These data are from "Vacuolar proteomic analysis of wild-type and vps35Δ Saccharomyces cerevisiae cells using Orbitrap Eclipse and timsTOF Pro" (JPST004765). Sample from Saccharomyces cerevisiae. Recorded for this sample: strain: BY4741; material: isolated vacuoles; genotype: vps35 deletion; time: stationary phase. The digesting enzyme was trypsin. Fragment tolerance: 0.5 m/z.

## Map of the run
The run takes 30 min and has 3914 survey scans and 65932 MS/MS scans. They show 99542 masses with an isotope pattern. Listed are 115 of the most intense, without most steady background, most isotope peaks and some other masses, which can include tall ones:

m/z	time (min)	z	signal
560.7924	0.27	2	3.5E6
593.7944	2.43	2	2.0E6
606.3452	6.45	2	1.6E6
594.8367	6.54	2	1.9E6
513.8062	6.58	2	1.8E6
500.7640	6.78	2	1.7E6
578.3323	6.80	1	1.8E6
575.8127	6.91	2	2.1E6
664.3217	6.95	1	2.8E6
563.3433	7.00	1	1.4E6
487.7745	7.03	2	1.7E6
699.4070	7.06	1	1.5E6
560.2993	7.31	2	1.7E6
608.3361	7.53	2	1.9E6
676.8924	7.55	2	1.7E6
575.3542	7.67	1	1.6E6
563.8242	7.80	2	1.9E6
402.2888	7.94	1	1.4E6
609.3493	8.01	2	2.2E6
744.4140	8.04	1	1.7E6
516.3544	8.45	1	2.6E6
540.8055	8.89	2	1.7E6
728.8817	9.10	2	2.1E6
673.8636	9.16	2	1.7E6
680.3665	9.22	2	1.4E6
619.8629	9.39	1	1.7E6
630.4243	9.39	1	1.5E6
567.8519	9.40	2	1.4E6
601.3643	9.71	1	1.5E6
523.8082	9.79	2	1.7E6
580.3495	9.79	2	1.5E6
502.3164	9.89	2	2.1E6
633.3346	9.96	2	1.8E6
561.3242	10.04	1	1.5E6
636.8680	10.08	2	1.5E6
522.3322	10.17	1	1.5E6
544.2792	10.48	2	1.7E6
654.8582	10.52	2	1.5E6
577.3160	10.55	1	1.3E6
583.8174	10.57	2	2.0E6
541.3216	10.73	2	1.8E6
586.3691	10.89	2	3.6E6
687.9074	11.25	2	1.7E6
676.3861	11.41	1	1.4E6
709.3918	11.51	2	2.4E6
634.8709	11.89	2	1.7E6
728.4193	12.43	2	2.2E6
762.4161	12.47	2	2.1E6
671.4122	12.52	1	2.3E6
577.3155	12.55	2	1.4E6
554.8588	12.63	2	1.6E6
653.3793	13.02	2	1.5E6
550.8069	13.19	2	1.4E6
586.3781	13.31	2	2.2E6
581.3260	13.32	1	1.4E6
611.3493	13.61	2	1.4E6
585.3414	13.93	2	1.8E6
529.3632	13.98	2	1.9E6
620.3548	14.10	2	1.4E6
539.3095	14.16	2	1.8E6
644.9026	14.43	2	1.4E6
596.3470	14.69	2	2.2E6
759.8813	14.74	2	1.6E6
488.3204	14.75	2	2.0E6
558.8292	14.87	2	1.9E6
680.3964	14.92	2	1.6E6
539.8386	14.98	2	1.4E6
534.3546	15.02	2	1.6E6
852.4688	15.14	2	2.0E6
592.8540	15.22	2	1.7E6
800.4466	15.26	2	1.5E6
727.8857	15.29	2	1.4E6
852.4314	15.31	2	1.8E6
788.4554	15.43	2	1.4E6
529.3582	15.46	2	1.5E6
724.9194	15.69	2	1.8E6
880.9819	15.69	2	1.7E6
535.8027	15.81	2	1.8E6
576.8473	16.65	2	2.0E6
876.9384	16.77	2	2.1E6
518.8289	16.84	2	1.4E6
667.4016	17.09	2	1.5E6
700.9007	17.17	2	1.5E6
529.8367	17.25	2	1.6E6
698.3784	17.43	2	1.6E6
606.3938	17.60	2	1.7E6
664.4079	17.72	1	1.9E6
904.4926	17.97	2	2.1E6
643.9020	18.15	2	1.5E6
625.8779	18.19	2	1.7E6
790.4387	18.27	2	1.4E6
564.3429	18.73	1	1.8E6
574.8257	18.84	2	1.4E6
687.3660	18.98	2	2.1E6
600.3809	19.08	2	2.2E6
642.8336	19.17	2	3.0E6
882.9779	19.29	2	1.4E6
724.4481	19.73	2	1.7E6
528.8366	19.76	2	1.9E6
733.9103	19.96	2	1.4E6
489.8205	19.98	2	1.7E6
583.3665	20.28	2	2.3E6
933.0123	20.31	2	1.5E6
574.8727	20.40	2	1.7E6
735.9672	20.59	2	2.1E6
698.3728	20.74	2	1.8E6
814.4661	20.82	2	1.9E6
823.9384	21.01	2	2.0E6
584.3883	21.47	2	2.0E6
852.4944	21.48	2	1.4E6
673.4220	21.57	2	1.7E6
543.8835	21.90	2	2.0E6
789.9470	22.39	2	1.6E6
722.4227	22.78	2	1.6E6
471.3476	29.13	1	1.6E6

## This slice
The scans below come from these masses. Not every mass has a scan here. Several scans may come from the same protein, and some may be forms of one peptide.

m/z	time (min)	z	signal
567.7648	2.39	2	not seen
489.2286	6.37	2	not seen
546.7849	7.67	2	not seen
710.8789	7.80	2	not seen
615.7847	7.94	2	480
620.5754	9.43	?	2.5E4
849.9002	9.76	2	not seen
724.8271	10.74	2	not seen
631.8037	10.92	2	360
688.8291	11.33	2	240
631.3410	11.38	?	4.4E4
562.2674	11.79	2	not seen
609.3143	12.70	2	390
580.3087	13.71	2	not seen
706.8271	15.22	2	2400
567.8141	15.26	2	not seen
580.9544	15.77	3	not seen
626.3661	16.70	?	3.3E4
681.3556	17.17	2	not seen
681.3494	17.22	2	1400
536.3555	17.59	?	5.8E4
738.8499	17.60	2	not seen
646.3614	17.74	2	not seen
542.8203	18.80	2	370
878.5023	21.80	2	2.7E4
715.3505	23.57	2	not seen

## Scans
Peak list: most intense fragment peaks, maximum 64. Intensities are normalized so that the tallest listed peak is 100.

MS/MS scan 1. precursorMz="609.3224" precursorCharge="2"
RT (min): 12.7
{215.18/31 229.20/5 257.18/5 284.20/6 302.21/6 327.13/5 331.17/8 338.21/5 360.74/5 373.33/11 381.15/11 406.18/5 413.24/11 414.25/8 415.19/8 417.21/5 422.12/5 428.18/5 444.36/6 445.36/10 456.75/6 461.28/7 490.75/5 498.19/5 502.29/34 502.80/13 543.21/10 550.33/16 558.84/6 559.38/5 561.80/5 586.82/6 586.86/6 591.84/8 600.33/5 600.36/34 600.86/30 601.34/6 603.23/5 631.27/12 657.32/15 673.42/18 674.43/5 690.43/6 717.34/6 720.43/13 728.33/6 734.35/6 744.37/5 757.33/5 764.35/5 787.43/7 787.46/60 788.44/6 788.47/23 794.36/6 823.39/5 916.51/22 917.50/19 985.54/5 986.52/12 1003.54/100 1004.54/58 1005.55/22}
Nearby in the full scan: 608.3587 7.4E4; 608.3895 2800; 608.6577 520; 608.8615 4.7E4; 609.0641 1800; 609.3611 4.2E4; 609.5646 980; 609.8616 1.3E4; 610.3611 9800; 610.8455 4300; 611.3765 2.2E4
Identified fragments:
- y3, 373.33
- y4, 444.36
- y5, 559.38
- y6, 673.42
- y7, 787.46
- y8, 916.51
- y9, 1003.54
- y9++, 502.29
- y10++, 558.84
- b2, 215.18
- b3, 302.21
- y9-H2O, 985.54
- y9-NH3, 986.52
- b3-H2O, 284.20
- b4-H2O, 413.24
- b7-NH3, 757.33
- p-H2O++, 600.36
- y6 M+1, 674.43
- y7 M+1, 788.44
- y9 M+1, 1004.54
Candidate: TLSENNDALLK [0.99]

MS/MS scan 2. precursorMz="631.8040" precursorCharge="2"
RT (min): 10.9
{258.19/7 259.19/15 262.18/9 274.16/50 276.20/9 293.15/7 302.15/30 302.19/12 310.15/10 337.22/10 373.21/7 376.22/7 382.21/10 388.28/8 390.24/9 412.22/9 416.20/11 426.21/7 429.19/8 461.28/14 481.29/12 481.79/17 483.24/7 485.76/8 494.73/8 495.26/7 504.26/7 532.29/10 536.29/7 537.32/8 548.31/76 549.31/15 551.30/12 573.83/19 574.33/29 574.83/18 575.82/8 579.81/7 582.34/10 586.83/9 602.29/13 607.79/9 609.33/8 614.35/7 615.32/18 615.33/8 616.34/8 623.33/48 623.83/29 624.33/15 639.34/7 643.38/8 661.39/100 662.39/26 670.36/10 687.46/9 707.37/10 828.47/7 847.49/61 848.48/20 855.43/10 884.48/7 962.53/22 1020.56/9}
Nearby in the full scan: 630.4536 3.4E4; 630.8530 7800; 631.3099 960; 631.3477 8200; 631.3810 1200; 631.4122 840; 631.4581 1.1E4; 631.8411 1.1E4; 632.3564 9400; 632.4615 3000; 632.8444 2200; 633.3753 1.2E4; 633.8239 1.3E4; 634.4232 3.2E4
Identified fragments:
- y2, 276.20
- y3, 390.24
- y4, 461.28
- y5, 548.31
- y6, 661.39
- y7, 847.49
- y8++, 481.29
- b2, 302.15
- b3, 416.20
- b4, 602.29
- y2-H2O, 258.19
- y2-NH3, 259.19
- y3-NH3, 373.21
- y6-H2O, 643.38
- b7-H2O, 855.43
- a2, 274.16
- a3, 388.28
- a4 or y9++, 574.33
- y5 M+1, 549.31
- y6 M+1, 662.39
- y7 M+1, 848.48
Candidate: DWNK(+58.01)ISANEK [0.75]

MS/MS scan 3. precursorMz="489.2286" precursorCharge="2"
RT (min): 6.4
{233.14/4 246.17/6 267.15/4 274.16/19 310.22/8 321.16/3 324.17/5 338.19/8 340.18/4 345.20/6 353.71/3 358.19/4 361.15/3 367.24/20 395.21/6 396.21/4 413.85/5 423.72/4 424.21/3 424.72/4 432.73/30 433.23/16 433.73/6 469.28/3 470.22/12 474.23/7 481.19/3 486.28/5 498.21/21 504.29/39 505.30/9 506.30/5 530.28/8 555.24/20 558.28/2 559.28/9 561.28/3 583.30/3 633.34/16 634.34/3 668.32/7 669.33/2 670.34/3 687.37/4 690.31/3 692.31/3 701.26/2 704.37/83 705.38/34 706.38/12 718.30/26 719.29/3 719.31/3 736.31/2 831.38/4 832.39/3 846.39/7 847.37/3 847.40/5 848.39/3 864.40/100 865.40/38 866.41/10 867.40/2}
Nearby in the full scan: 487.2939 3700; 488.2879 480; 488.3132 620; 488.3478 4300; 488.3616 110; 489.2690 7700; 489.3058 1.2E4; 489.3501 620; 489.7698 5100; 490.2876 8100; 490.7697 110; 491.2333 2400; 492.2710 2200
Identified fragments:
- y2, 310.22
- y3, 367.24
- y4, 504.29
- y5, 633.34
- y6, 704.37
- y7, 864.40
- y7++, 432.73
- b2, 274.16
- b3, 345.20
- b4, 474.23
- b6, 668.32
- b7, 831.38
- y4-H2O, 486.28
- y6-NH3, 687.37
- y7-H2O, 846.39
- a2, 246.17
- a5, 583.30
- y4 M+1, 505.30
- y5 M+1, 634.34
- b6 M+1, 669.33
- y6 M+1, 705.38
- y7 M+1, 865.40
Candidate: IC(+57.02)AEHGYK [0.99]

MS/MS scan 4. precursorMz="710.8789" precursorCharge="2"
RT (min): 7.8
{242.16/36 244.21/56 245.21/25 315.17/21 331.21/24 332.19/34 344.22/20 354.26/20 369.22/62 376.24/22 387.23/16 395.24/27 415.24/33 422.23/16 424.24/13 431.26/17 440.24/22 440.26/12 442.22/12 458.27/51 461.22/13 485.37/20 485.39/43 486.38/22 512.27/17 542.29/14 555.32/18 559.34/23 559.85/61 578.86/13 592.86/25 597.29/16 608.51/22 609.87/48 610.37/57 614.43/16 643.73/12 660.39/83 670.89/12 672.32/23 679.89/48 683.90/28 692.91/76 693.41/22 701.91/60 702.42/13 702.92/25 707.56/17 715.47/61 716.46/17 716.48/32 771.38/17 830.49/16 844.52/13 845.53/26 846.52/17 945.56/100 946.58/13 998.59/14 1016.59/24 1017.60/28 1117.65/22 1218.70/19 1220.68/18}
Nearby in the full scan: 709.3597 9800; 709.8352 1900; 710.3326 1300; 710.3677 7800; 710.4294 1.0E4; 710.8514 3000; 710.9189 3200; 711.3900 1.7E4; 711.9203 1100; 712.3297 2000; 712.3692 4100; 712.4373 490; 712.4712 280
Identified fragments:
- y2, 244.21
- y4, 485.39
- y5, 614.43
- y6, 715.47
- y7, 844.52
- y8, 945.56
- y9, 1016.59
- y10, 1117.65
- y11, 1218.70
- y11++, 609.87
- y12++, 660.39
- y3-H2O, 354.26
- y9-H2O, 998.59
- b4-H2O, 387.23
- b5-H2O, 458.27
- b6-H2O or y10++, 559.34
- p-H2O++, 701.91
- y6 M+1, 716.46
- y8 M+1, 946.58
Candidate: TTTTATETEIKPK [0.99]

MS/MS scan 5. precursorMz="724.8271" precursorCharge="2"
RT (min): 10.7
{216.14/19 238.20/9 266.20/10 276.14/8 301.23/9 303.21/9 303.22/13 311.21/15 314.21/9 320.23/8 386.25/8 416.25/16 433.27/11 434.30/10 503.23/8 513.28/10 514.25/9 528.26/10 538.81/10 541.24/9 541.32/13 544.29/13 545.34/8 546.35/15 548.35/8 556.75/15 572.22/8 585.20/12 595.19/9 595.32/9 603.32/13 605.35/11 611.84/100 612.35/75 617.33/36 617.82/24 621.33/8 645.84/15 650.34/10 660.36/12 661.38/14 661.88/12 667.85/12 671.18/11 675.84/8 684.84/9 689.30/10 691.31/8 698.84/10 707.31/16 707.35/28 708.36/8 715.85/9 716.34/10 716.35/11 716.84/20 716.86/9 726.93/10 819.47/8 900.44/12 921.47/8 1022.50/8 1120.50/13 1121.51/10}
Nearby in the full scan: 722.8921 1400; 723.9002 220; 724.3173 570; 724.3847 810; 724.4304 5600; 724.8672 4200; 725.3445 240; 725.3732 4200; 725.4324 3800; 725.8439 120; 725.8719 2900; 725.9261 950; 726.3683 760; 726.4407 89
Identified fragments:
- y2, 303.22
- y4, 545.34
- y9, 1120.50
- y10++, 617.33
- y11++, 667.85
- b2, 216.14
- b4, 416.25
- y4-NH3, 528.26
- y7-H2O, 900.44
- b3-H2O, 311.21
- b5-H2O, 513.28
- a3, 301.23
- a5, 503.23
- y5 or b6, 660.36
- p-H2O++, 715.85
- y9 M+1, 1121.51
Candidate: NTLSDEEDLEQR [0.99]

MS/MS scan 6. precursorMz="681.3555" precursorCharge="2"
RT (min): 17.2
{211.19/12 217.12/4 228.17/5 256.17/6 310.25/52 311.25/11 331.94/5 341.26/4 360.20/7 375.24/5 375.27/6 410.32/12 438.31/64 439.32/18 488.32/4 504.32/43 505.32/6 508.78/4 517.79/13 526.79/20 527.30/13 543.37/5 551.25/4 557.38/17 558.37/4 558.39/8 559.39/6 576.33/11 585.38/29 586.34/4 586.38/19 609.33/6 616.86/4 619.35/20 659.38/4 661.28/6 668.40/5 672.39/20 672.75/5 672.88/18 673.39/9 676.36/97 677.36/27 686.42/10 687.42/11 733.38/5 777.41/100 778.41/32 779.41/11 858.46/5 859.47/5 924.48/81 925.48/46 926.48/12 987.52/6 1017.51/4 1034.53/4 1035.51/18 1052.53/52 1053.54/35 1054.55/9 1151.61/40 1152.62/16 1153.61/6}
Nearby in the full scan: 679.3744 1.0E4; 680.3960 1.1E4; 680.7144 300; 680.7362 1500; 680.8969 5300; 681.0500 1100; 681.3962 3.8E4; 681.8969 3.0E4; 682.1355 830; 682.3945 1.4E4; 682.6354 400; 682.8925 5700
Identified fragments:
- y3, 375.27
- y4, 504.32
- y5, 619.35
- y6, 676.36
- y7, 777.41
- y8, 924.48
- y9, 1052.53
- y9++, 526.79
- y10, 1151.61
- y10++, 576.33
- b2, 211.19
- b3, 310.25
- b4, 438.31
- b5, 585.38
- b6, 686.42
- b8, 858.46
- b9, 987.52
- y6-NH3, 659.38
- y9-H2O, 1034.53
- y9-NH3, 1035.51
- y9-H2O++, 517.79
- b6-H2O, 668.40
- a4, 410.32
- a5, 557.38
- p-H2O++, 672.39
- b4 M+1, 439.32
- y4 M+1, 505.32
- b5 M+1, 586.34
- y6 M+1, 677.36
- y7 M+1, 778.41
- y8 M+1, 925.48
- y9 M+1, 1053.54
- y10 M+1, 1152.62
Candidate: PLVQFTGDELSR [0.99]

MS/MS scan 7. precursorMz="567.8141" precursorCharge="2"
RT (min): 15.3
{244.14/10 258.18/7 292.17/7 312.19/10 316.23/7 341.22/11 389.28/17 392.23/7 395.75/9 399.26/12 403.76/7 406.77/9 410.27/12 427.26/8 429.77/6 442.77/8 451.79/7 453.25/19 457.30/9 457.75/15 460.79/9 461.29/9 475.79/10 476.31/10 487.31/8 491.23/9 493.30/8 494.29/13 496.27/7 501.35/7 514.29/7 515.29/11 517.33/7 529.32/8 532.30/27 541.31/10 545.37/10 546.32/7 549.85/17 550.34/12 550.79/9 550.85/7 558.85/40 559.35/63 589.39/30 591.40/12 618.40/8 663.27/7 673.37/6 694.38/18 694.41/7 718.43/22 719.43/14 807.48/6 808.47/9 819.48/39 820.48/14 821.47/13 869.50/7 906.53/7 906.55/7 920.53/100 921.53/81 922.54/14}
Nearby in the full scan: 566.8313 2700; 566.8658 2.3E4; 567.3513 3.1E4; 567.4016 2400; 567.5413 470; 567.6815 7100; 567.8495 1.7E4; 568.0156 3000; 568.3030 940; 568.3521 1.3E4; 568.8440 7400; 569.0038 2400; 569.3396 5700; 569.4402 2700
Identified fragments:
- y3, 389.28
- y4, 476.31
- y5, 589.39
- y6, 718.43
- y7, 819.48
- y7++, 410.27
- y8, 920.53
- y8++, 460.79
- y9++, 517.33
- b3, 316.23
- b5, 546.32
- y2-H2O, 258.18
- b4-H2O, 399.26
- p-H2O++, 558.85
- y6 M+1, 719.43
- y7 M+1, 820.48
Candidate: TLTTELSLEK [0.99]

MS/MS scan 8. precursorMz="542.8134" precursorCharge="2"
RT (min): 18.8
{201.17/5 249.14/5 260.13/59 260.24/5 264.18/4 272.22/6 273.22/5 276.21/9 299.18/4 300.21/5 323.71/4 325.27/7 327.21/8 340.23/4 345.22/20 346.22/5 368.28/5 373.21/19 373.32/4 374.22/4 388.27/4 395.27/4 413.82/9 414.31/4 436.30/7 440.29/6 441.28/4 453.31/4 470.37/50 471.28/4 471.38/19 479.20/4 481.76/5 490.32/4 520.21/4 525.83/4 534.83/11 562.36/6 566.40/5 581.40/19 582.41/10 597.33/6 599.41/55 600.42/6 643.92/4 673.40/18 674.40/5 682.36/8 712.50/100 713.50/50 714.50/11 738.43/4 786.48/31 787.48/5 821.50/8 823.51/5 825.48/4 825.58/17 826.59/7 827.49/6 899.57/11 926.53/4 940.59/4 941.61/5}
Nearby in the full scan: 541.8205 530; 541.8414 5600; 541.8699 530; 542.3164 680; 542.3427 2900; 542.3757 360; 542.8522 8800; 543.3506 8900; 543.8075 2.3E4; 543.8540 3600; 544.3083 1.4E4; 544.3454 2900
Identified fragments:
- y2, 260.24
- y3, 373.32
- y4, 470.37
- y5, 599.41
- y6, 712.50
- y7, 825.58
- y8, 940.59
- b3, 260.13
- b4, 373.21
- b8, 825.48
- y4-NH3, 453.31
- y5-H2O, 581.40
- b6-H2O, 597.33
- a4, 345.22
- y4 M+1, 471.28
- y5 M+1, 600.42
- y6 M+1, 713.50
- y7 M+1, 826.59
Candidate: SGDIIEPLLK [0.99]

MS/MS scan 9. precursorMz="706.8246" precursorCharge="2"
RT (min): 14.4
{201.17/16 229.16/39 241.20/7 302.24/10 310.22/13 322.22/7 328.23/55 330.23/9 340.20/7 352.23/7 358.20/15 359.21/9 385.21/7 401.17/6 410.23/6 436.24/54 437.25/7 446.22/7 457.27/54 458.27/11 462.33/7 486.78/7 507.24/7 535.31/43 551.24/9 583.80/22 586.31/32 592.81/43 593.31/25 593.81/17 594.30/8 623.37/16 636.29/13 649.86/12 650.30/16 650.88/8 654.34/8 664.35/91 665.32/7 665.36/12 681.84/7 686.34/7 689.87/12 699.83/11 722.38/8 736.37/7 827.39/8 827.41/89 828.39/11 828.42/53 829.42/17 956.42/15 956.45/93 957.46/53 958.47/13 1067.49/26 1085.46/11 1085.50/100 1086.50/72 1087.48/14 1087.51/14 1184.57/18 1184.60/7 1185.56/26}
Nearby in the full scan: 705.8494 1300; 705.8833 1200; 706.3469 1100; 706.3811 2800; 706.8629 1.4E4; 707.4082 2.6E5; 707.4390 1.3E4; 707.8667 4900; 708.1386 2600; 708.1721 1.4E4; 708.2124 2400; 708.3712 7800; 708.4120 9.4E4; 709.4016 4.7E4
Identified fragments:
- y4, 436.24
- y5, 535.31
- y6, 664.35
- y7, 827.41
- y8, 956.45
- y9, 1085.50
- y10, 1184.57
- y10++, 592.81
- b2, 229.16
- b3, 328.23
- b4, 457.27
- b5, 586.31
- y9-H2O, 1067.49
- y10-H2O++, 583.80
- b3-H2O, 310.22
- a2, 201.17
- y4 M+1, 437.25
- b4 M+1, 458.27
- y6 M+1, 665.32
- y7 M+1, 828.39
- y8 M+1, 957.46
- y9 M+1, 1086.50
Candidate: DLVEEYEVDSSK [0.99]

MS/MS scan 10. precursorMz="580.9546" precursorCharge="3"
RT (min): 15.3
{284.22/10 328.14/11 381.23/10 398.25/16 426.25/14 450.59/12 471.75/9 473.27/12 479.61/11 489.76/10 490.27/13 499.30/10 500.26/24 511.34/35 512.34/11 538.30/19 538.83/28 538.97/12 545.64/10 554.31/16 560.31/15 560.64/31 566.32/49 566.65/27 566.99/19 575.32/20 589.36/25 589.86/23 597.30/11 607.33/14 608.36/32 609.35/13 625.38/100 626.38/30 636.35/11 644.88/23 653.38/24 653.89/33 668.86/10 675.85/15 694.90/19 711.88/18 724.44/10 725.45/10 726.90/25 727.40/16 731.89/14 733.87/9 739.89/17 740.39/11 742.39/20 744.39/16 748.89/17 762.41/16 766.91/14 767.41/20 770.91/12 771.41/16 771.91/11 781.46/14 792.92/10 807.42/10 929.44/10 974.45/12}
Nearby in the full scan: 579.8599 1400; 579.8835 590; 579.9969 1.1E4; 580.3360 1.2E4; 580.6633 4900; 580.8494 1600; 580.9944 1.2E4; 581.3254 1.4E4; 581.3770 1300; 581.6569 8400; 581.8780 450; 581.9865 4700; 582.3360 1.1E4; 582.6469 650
Identified fragments: none made
Candidate: unassigned

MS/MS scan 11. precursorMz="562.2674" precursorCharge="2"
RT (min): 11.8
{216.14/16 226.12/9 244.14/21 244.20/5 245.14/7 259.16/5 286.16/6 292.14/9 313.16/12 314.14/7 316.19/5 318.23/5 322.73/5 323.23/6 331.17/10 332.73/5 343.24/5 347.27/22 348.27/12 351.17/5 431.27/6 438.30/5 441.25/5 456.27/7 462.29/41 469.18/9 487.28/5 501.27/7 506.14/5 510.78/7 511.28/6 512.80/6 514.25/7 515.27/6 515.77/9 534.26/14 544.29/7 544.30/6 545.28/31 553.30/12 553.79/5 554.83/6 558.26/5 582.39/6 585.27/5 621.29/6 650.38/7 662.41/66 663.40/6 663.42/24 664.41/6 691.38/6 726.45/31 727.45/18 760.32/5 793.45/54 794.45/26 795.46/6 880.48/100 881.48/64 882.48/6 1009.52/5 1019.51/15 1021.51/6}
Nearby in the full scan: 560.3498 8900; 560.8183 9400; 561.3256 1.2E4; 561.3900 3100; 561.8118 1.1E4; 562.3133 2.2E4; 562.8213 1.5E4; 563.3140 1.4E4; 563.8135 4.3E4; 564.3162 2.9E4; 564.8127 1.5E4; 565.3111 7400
Identified fragments:
- y3, 347.27
- y4, 462.29
- y6, 662.41
- y7, 793.45
- y8, 880.48
- y9, 1009.52
- b2, 244.14
- b3, 331.17
- y5-NH3, 544.29
- b2-H2O, 226.12
- b3-H2O, 313.16
- b5-H2O, 545.28
- b7-NH3, 760.32
- a2, 216.14
- p-H2O++, 553.30
- y6 M+1, 663.40
- y7 M+1, 794.45
- y8 M+1, 881.48
Candidate: NESMTVDSLK [0.99]

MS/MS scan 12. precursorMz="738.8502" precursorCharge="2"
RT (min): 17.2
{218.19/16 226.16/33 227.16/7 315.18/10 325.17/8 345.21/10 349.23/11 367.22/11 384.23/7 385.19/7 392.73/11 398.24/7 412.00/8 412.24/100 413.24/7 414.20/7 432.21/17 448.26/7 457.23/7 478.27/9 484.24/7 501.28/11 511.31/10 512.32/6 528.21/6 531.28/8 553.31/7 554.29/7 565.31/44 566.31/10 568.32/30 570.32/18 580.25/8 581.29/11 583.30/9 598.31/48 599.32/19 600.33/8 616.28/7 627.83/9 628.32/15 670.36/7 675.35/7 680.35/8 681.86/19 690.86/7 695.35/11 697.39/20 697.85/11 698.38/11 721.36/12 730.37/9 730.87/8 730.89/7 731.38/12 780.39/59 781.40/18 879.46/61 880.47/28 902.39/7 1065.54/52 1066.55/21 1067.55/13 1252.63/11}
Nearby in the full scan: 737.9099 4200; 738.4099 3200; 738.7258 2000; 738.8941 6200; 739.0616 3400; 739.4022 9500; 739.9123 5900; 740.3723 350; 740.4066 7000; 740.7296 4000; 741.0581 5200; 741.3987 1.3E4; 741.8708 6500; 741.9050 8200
Identified fragments:
- y2, 218.19
- y3, 349.23
- y4, 478.27
- y5, 565.31
- y7, 780.39
- y8, 879.46
- y9, 1065.54
- b2, 226.16
- b3, 412.24
- b4, 598.31
- b5, 697.39
- y6-H2O, 675.35
- b4-H2O, 580.25
- b4-NH3, 581.29
- b5-NH3, 680.35
- a3, 384.23
- a4, 570.32
- b3 M+1, 413.24
- y5 M+1, 566.31
- b4 M+1, 599.32
- y7 M+1, 781.40
- y8 M+1, 880.47
- y9 M+1, 1066.55
Candidate: PQWWVSQSEMAK [0.99]

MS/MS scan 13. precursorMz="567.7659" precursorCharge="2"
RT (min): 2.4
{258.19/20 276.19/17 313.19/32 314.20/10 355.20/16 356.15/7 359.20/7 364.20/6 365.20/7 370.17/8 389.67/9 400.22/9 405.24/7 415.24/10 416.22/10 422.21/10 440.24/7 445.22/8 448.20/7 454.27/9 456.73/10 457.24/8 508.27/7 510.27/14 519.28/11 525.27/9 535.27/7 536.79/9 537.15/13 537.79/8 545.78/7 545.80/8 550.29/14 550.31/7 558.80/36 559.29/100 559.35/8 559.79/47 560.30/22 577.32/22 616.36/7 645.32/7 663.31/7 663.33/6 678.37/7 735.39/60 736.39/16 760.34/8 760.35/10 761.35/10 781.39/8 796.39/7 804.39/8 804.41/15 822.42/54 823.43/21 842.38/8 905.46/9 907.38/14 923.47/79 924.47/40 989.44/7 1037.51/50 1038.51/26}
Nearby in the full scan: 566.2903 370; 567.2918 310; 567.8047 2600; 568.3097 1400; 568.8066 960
Identified fragments:
- y2, 276.19
- y5, 577.32
- y6, 678.37
- y7, 735.39
- y8, 822.42
- y9, 923.47
- y10, 1037.51
- y10++, 519.28
- b3, 313.19
- b4, 400.22
- b5, 457.24
- b7, 645.32
- b8, 760.35
- y2-H2O, 258.19
- y7-H2O++, 359.20
- y8-H2O, 804.41
- y9-H2O, 905.46
- b5-NH3, 440.24
- b9-NH3, 842.38
- p-H2O++, 558.80
- y7 M+1, 736.39
- y8 M+1, 823.43
- y9 M+1, 924.47
- y10 M+1, 1038.51
Candidate: PNTSGTSDVEK [0.99]

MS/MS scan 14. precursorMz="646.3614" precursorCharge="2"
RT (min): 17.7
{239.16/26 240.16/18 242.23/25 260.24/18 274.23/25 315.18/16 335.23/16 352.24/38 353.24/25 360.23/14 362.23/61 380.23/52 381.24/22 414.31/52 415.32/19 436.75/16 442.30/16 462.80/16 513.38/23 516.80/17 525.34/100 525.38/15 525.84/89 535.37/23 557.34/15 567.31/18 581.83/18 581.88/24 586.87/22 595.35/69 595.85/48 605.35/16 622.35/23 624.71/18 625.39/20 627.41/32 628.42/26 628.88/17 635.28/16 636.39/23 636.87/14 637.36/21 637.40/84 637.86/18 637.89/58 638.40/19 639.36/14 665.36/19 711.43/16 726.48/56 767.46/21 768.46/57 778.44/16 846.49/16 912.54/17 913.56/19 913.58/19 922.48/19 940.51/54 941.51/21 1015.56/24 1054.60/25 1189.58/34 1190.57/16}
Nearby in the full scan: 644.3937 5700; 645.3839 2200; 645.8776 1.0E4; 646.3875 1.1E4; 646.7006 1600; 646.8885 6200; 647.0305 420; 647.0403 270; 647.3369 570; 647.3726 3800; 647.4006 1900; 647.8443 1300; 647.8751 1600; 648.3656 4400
Identified fragments:
- y2, 260.24
- y4, 414.31
- y5, 513.38
- y6, 627.41
- y7, 726.48
- y8, 912.54
- y9++, 525.34
- y10++, 581.88
- b3, 380.23
- b5, 665.36
- y2-H2O, 242.23
- b3-H2O, 362.23
- b9-NH3, 1015.56
- a3, 352.24
- p-H2O++, 637.40
- y4 M+1, 415.32
Candidate: ELHWVNVGPLK [0.99]

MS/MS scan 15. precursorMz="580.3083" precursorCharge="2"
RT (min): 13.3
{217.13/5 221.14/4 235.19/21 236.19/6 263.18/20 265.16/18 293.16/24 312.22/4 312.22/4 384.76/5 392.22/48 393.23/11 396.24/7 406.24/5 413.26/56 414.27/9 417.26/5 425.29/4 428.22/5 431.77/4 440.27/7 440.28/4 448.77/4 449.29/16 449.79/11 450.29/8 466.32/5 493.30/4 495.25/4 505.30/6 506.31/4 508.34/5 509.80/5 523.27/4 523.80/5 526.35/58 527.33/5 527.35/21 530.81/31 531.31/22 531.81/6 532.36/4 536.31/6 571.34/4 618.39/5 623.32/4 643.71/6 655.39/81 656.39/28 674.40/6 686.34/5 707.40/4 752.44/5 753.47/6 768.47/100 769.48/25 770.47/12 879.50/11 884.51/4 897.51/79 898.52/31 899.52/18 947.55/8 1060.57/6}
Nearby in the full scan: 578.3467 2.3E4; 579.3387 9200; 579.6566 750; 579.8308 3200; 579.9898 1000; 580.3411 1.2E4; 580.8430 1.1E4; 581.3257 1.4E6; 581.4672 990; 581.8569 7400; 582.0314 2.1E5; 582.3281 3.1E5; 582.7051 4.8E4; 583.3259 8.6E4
Identified fragments:
- y2, 312.22
- y3, 413.26
- y4, 526.35
- y5, 655.39
- y6, 768.47
- y6++, 384.76
- y7, 897.51
- y7++, 449.29
- y8, 1060.57
- y8++, 530.81
- b2, 263.18
- b3, 392.22
- b4, 505.30
- y3-NH3, 396.24
- y4-H2O, 508.34
- y7-H2O, 879.50
- a2, 235.19
- p-H2O++, 571.34
- b3 M+1, 393.23
- y3 M+1, 414.27
- y4 M+1, 527.33
- y5 M+1, 656.39
- y6 M+1, 769.48
- y7 M+1, 898.52
Candidate: VYELELTHR [0.99]

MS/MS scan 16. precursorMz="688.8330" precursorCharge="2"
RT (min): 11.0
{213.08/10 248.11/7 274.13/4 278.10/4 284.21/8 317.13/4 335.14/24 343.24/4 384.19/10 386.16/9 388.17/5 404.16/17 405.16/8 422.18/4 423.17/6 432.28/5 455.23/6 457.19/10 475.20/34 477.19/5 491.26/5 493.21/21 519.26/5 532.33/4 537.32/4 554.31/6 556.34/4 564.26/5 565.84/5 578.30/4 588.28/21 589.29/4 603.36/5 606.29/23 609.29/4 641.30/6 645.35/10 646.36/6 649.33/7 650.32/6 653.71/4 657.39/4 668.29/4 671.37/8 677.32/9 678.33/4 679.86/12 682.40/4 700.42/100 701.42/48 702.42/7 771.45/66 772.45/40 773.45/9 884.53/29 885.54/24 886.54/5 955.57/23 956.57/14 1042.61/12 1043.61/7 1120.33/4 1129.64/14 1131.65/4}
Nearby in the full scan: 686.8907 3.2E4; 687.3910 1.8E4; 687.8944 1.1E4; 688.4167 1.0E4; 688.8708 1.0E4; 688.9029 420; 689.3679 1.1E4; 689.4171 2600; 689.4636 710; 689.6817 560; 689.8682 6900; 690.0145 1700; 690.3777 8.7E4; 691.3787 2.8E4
Identified fragments:
- y2, 284.21
- y4, 532.33
- y5, 603.36
- y6, 700.42
- y7, 771.45
- y7++, 386.16
- y8, 884.53
- y9, 955.57
- y10, 1042.61
- y11, 1129.64
- y12++, 645.35
- b2, 248.11
- b3, 335.14
- b4, 422.18
- b5, 493.21
- b6, 606.29
- b7, 677.32
- y6-H2O, 682.40
- b3-H2O, 317.13
- b4-H2O, 404.16
- b5-H2O, 475.20
- b6-H2O, 588.28
- a6, 578.30
- a7, 649.33
- p-H2O++, 679.86
- b6-H2O M+1, 589.29
- b7 M+1, 678.33
- y6 M+1, 701.42
- y7 M+1, 772.45
- y9 M+1, 956.57
- y10 M+1, 1043.61
Candidate: SC(+57.02)SSALAPATFHK [0.99]

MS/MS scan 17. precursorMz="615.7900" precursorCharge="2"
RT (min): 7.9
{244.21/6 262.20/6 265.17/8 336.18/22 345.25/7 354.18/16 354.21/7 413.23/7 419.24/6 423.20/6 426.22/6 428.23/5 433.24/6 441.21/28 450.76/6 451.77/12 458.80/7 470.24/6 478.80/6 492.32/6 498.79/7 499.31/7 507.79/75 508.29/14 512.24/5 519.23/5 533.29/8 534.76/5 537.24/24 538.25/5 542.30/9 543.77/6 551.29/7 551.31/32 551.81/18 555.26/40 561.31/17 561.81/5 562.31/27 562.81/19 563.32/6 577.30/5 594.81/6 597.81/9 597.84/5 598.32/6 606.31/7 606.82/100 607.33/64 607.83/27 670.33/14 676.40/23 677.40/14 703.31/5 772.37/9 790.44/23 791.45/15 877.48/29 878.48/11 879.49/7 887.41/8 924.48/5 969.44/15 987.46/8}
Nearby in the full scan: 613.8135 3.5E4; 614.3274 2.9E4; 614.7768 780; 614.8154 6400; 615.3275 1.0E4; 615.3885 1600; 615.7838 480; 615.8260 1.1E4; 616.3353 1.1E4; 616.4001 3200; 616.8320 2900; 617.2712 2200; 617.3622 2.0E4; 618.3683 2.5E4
Identified fragments:
- y2, 244.21
- y3, 345.25
- y4, 492.32
- y6, 676.40
- y7, 790.44
- y8, 877.48
- y9++, 507.79
- y10++, 551.31
- b3, 354.18
- b4, 441.21
- b5, 555.26
- b9, 987.46
- y5-H2O, 561.31
- y5-NH3, 562.31
- b3-H2O, 336.18
- b4-H2O, 423.20
- b5-H2O, 537.24
- b9-H2O, 969.44
- a4, 413.23
- p-H2O++, 606.82
- y7 M+1, 791.45
- y8 M+1, 878.48
Candidate: ESHSNPSFTPK [0.99]

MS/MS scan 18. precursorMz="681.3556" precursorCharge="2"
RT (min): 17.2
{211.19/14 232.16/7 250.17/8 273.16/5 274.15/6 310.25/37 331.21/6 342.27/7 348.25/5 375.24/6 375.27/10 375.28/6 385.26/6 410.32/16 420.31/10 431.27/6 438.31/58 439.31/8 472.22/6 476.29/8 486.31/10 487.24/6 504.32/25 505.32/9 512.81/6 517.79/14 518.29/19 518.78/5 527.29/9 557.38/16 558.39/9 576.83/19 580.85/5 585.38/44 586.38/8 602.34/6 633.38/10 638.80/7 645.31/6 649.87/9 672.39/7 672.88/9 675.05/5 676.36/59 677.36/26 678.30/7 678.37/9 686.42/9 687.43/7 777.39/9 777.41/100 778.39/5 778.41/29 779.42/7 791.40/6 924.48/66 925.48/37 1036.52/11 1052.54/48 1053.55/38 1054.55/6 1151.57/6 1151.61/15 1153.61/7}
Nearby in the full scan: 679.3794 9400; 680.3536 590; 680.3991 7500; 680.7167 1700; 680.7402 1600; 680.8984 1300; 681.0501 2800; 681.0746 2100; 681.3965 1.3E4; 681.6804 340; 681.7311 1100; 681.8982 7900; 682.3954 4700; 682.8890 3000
Same precursor as scan 6 and at about the same time. Shared peaks include scan 6's b6, y3, y4, y6, y7, y8, y9 and y10.
Identified fragments:
- y3, 375.27
- y4, 504.32
- y6, 676.36
- y7, 777.41
- y8, 924.48
- y9, 1052.54
- y10, 1151.61
- b2, 211.19
- b3, 310.25
- b4, 438.31
- b5, 585.38
- b6, 686.42
- y4-H2O, 486.31
- y5-NH3, 602.34
- y9-H2O++, 517.79
- b4-H2O, 420.31
- a4, 410.32
- a5, 557.38
- p-H2O++, 672.39
- b4 M+1, 439.31
- y4 M+1, 505.32
- b5 M+1, 586.38
- y6 M+1, 677.36
- y7 M+1, 778.39
- y8 M+1, 925.48
- y9 M+1, 1053.55
Candidate: PLVQFTGDELSR [0.99]

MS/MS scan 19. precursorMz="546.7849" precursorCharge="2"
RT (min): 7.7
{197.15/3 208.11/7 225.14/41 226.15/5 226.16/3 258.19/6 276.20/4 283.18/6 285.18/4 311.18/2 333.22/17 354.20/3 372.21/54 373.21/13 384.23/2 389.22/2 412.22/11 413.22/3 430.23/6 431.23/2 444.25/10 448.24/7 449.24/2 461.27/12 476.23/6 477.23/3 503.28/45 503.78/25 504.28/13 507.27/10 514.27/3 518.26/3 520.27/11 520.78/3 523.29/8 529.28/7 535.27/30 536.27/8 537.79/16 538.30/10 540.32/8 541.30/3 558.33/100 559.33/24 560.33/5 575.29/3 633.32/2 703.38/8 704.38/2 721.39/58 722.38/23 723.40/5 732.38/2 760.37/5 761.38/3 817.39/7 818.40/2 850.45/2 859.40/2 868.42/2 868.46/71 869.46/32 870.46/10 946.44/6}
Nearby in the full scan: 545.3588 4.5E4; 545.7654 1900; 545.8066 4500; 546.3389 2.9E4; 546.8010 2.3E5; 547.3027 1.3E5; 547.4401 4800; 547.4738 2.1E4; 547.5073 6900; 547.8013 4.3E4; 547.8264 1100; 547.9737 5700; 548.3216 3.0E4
Identified fragments:
- y2, 333.22
- y3, 430.23
- y4, 558.33
- y5, 721.39
- y6, 868.46
- b2, 225.14
- b3, 372.21
- b4, 535.27
- b6, 760.37
- b7, 946.44
- y3-H2O, 412.22
- y4-H2O, 540.32
- y5-H2O, 703.38
- y6-H2O, 850.45
- b3-H2O, 354.20
- a2, 197.15
- a4, 507.27
- a6, 732.38
- p-H2O++, 537.79
- b3 M+1, 373.21
- y3 M+1, 431.23
- b4 M+1, 536.27
- y4 M+1, 559.33
- y5 M+1, 722.38
- y6 M+1, 869.46
Candidate: HSFYKPWK [0.80]; else SHFYKPWK [0.20]
Two adjacent residues could be the other way round.

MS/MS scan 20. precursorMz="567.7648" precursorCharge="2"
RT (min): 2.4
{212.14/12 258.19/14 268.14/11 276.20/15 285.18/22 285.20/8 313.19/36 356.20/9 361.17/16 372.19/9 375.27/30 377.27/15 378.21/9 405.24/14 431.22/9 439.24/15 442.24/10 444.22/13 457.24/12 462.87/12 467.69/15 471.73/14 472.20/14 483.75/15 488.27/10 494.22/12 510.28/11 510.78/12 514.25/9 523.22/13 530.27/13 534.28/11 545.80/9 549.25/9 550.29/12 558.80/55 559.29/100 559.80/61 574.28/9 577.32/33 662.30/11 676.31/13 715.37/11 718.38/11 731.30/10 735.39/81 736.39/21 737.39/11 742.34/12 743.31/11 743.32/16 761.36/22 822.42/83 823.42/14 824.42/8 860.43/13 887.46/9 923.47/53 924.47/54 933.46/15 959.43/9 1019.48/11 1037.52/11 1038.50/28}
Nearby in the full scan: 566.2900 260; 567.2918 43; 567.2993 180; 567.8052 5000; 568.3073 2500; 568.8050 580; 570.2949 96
Same precursor as scan 13 and at about the same time. Recurring here: that scan's b3, b5, y2, y5, y7, y8, y9 and y10.
Identified fragments:
- y2, 276.20
- y3, 375.27
- y5, 577.32
- y7, 735.39
- y8, 822.42
- y9, 923.47
- y10, 1037.52
- b2, 212.14
- b3, 313.19
- b5, 457.24
- y2-H2O, 258.19
- y7-NH3, 718.38
- y10-H2O, 1019.48
- b5-H2O, 439.24
- b8-H2O, 742.34
- b8-NH3, 743.32
- a3, 285.18
- a4, 372.19
- p-H2O++, 558.80
- y7 M+1, 736.39
- y8 M+1, 823.42
Candidate: PNTSGTSDVEK [0.99]

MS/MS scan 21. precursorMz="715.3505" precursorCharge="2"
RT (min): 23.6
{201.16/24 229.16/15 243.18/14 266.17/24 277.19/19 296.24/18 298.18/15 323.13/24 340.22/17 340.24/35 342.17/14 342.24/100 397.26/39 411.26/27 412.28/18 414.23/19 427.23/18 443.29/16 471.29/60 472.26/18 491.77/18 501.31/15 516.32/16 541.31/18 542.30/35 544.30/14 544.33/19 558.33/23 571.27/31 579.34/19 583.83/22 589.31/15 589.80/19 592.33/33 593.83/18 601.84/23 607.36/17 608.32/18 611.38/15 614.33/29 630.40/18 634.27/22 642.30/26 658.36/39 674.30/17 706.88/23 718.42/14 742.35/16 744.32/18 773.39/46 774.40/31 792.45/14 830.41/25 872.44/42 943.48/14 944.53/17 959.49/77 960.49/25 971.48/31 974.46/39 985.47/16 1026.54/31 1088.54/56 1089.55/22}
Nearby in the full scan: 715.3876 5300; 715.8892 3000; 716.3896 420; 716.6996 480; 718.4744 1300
Identified fragments:
- y3, 340.24
- y4, 397.26
- y5, 544.33
- y6, 658.36
- y7, 773.39
- y8, 872.44
- y9, 959.49
- y10, 1088.54
- b2, 229.16
- b3, 342.24
- b4, 471.29
- b5, 558.33
- a2, 201.16
- a4, 443.29
- b4 M+1, 472.26
- y9 M+1, 960.49
- y10 M+1, 1089.55
Candidate: DLLESVDNFGHAL [0.99]

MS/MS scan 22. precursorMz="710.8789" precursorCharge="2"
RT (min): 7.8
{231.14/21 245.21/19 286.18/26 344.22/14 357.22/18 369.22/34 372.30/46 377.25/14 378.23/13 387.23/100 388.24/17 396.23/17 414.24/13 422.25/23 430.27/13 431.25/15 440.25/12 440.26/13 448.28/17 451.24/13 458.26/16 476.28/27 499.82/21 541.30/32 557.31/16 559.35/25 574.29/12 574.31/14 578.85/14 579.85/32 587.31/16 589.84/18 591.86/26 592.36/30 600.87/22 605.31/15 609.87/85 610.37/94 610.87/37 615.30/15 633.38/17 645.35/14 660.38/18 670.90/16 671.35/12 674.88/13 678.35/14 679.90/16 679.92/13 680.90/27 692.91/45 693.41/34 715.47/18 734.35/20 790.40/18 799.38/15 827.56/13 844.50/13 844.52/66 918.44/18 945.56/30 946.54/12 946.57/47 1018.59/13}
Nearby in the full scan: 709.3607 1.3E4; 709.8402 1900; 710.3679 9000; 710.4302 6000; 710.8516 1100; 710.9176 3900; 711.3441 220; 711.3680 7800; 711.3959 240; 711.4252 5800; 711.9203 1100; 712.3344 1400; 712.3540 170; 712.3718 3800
Same precursor as scan 4 and at about the same time. The peaks in common include that scan's y6, y7, y8, y11++ and y12++.
Identified fragments:
- y3, 372.30
- y6, 715.47
- y7, 844.52
- y8, 945.56
- y11++, 609.87
- y12++, 660.38
- b5, 476.28
- b3-H2O, 286.18
- b4-H2O, 387.23
- b5-H2O, 458.26
- b9-H2O, 918.44
- a4, 377.25
- a5, 448.28
- b6-H2O or y10++, 559.35
- b4-H2O M+1, 388.24
- y8 M+1, 946.54
Candidate: TTTTATETEIKPK [0.99]

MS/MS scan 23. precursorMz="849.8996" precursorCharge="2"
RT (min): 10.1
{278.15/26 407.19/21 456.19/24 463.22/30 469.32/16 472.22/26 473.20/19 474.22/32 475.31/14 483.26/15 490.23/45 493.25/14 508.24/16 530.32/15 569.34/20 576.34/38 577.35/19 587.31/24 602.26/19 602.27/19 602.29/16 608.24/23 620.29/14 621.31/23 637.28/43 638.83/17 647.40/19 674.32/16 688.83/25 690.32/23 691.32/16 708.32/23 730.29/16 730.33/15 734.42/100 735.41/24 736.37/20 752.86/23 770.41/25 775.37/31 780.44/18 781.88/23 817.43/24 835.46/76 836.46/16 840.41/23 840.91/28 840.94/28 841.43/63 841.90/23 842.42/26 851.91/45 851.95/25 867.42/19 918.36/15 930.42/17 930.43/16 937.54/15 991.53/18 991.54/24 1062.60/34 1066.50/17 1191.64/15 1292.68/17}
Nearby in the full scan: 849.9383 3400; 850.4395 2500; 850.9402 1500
Identified fragments:
- y4, 475.31
- y5, 576.34
- y6, 647.40
- y7, 734.42
- y8, 835.46
- y10, 991.54
- y11, 1062.60
- y12, 1191.64
- y13, 1292.68
- b3, 407.19
- b4, 508.24
- b5, 637.28
- b6, 708.32
- y8-H2O, 817.43
- b4-H2O, 490.23
- b5-NH3, 620.29
- b6-H2O, 690.32
- p-H2O++, 840.91
- y5 M+1, 577.35
- y7 M+1, 735.41
- y8 M+1, 836.46
Candidate: ENYTEAGVTSATTAQR [0.99]

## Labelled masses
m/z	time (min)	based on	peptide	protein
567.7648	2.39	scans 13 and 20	PNTSGTSDVEK	BGL2
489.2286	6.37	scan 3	IC(+57.02)AEHGYK	YMR209C
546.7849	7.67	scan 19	HSFYKPWK (uncertain)	CIC1, if the peptide is right
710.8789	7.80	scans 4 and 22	TTTTATETEIKPK	TUP1
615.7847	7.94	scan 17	ESHSNPSFTPK	CST6
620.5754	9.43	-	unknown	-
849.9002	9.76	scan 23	ENYTEAGVTSATTAQR	VPS64
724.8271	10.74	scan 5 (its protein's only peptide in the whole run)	NTLSDEEDLEQR	NRG1 (rests on one peptide)
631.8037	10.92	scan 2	DWNK(+58.01)ISANEK (uncertain)	ERV25, if the peptide is right
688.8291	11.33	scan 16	SC(+57.02)SSALAPATFHK	PCS60
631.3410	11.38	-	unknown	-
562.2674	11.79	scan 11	NESMTVDSLK	CST6
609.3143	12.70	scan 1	TLSENNDALLK	VPS64
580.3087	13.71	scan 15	VYELELTHR	TUP1
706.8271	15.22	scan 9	DLVEEYEVDSSK	YMR209C
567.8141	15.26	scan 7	TLTTELSLEK	VPS64
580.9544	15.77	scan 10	unknown	-
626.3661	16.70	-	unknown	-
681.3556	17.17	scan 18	PLVQFTGDELSR	YMR209C
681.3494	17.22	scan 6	PLVQFTGDELSR	YMR209C
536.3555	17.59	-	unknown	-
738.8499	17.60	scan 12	PQWWVSQSEMAK	VAS1
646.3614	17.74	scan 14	ELHWVNVGPLK	YMR209C
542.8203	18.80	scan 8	SGDIIEPLLK	VAS1
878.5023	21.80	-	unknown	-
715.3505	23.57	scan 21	DLLESVDNFGHAL	MGE1

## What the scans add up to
- Scans 1, 7 and 23: 3 peptides of Vacuolar protein sorting-associated protein 64 (VPS64, Q03944). These scans cover residues 347-362, 411-420 and 465-475 of its 604 residues.
- Scans 3, 6, 9, 14 and 18: 4 peptides of Uncharacterized protein YMR209C (YMR209C, Q03648). These scans cover residues 172-179, 383-393, 398-409 and 418-429 of its 457 residues.
- Scans 4, 15 and 22: 2 peptides of General transcriptional corepressor TUP1 (TUP1, P16649). These scans cover residues 59-67 and 258-270 of its 713 residues.
- Scans 8 and 12: 2 peptides of Valine--tRNA ligase, mitochondrial (VAS1, P07806). These scans cover residues 512-533 of its 1104 residues.
- Scans 11 and 17: 2 peptides of ATF/CREB activator 2 (CST6, P40535). These scans cover residues 393-403 and 512-521 of its 587 residues.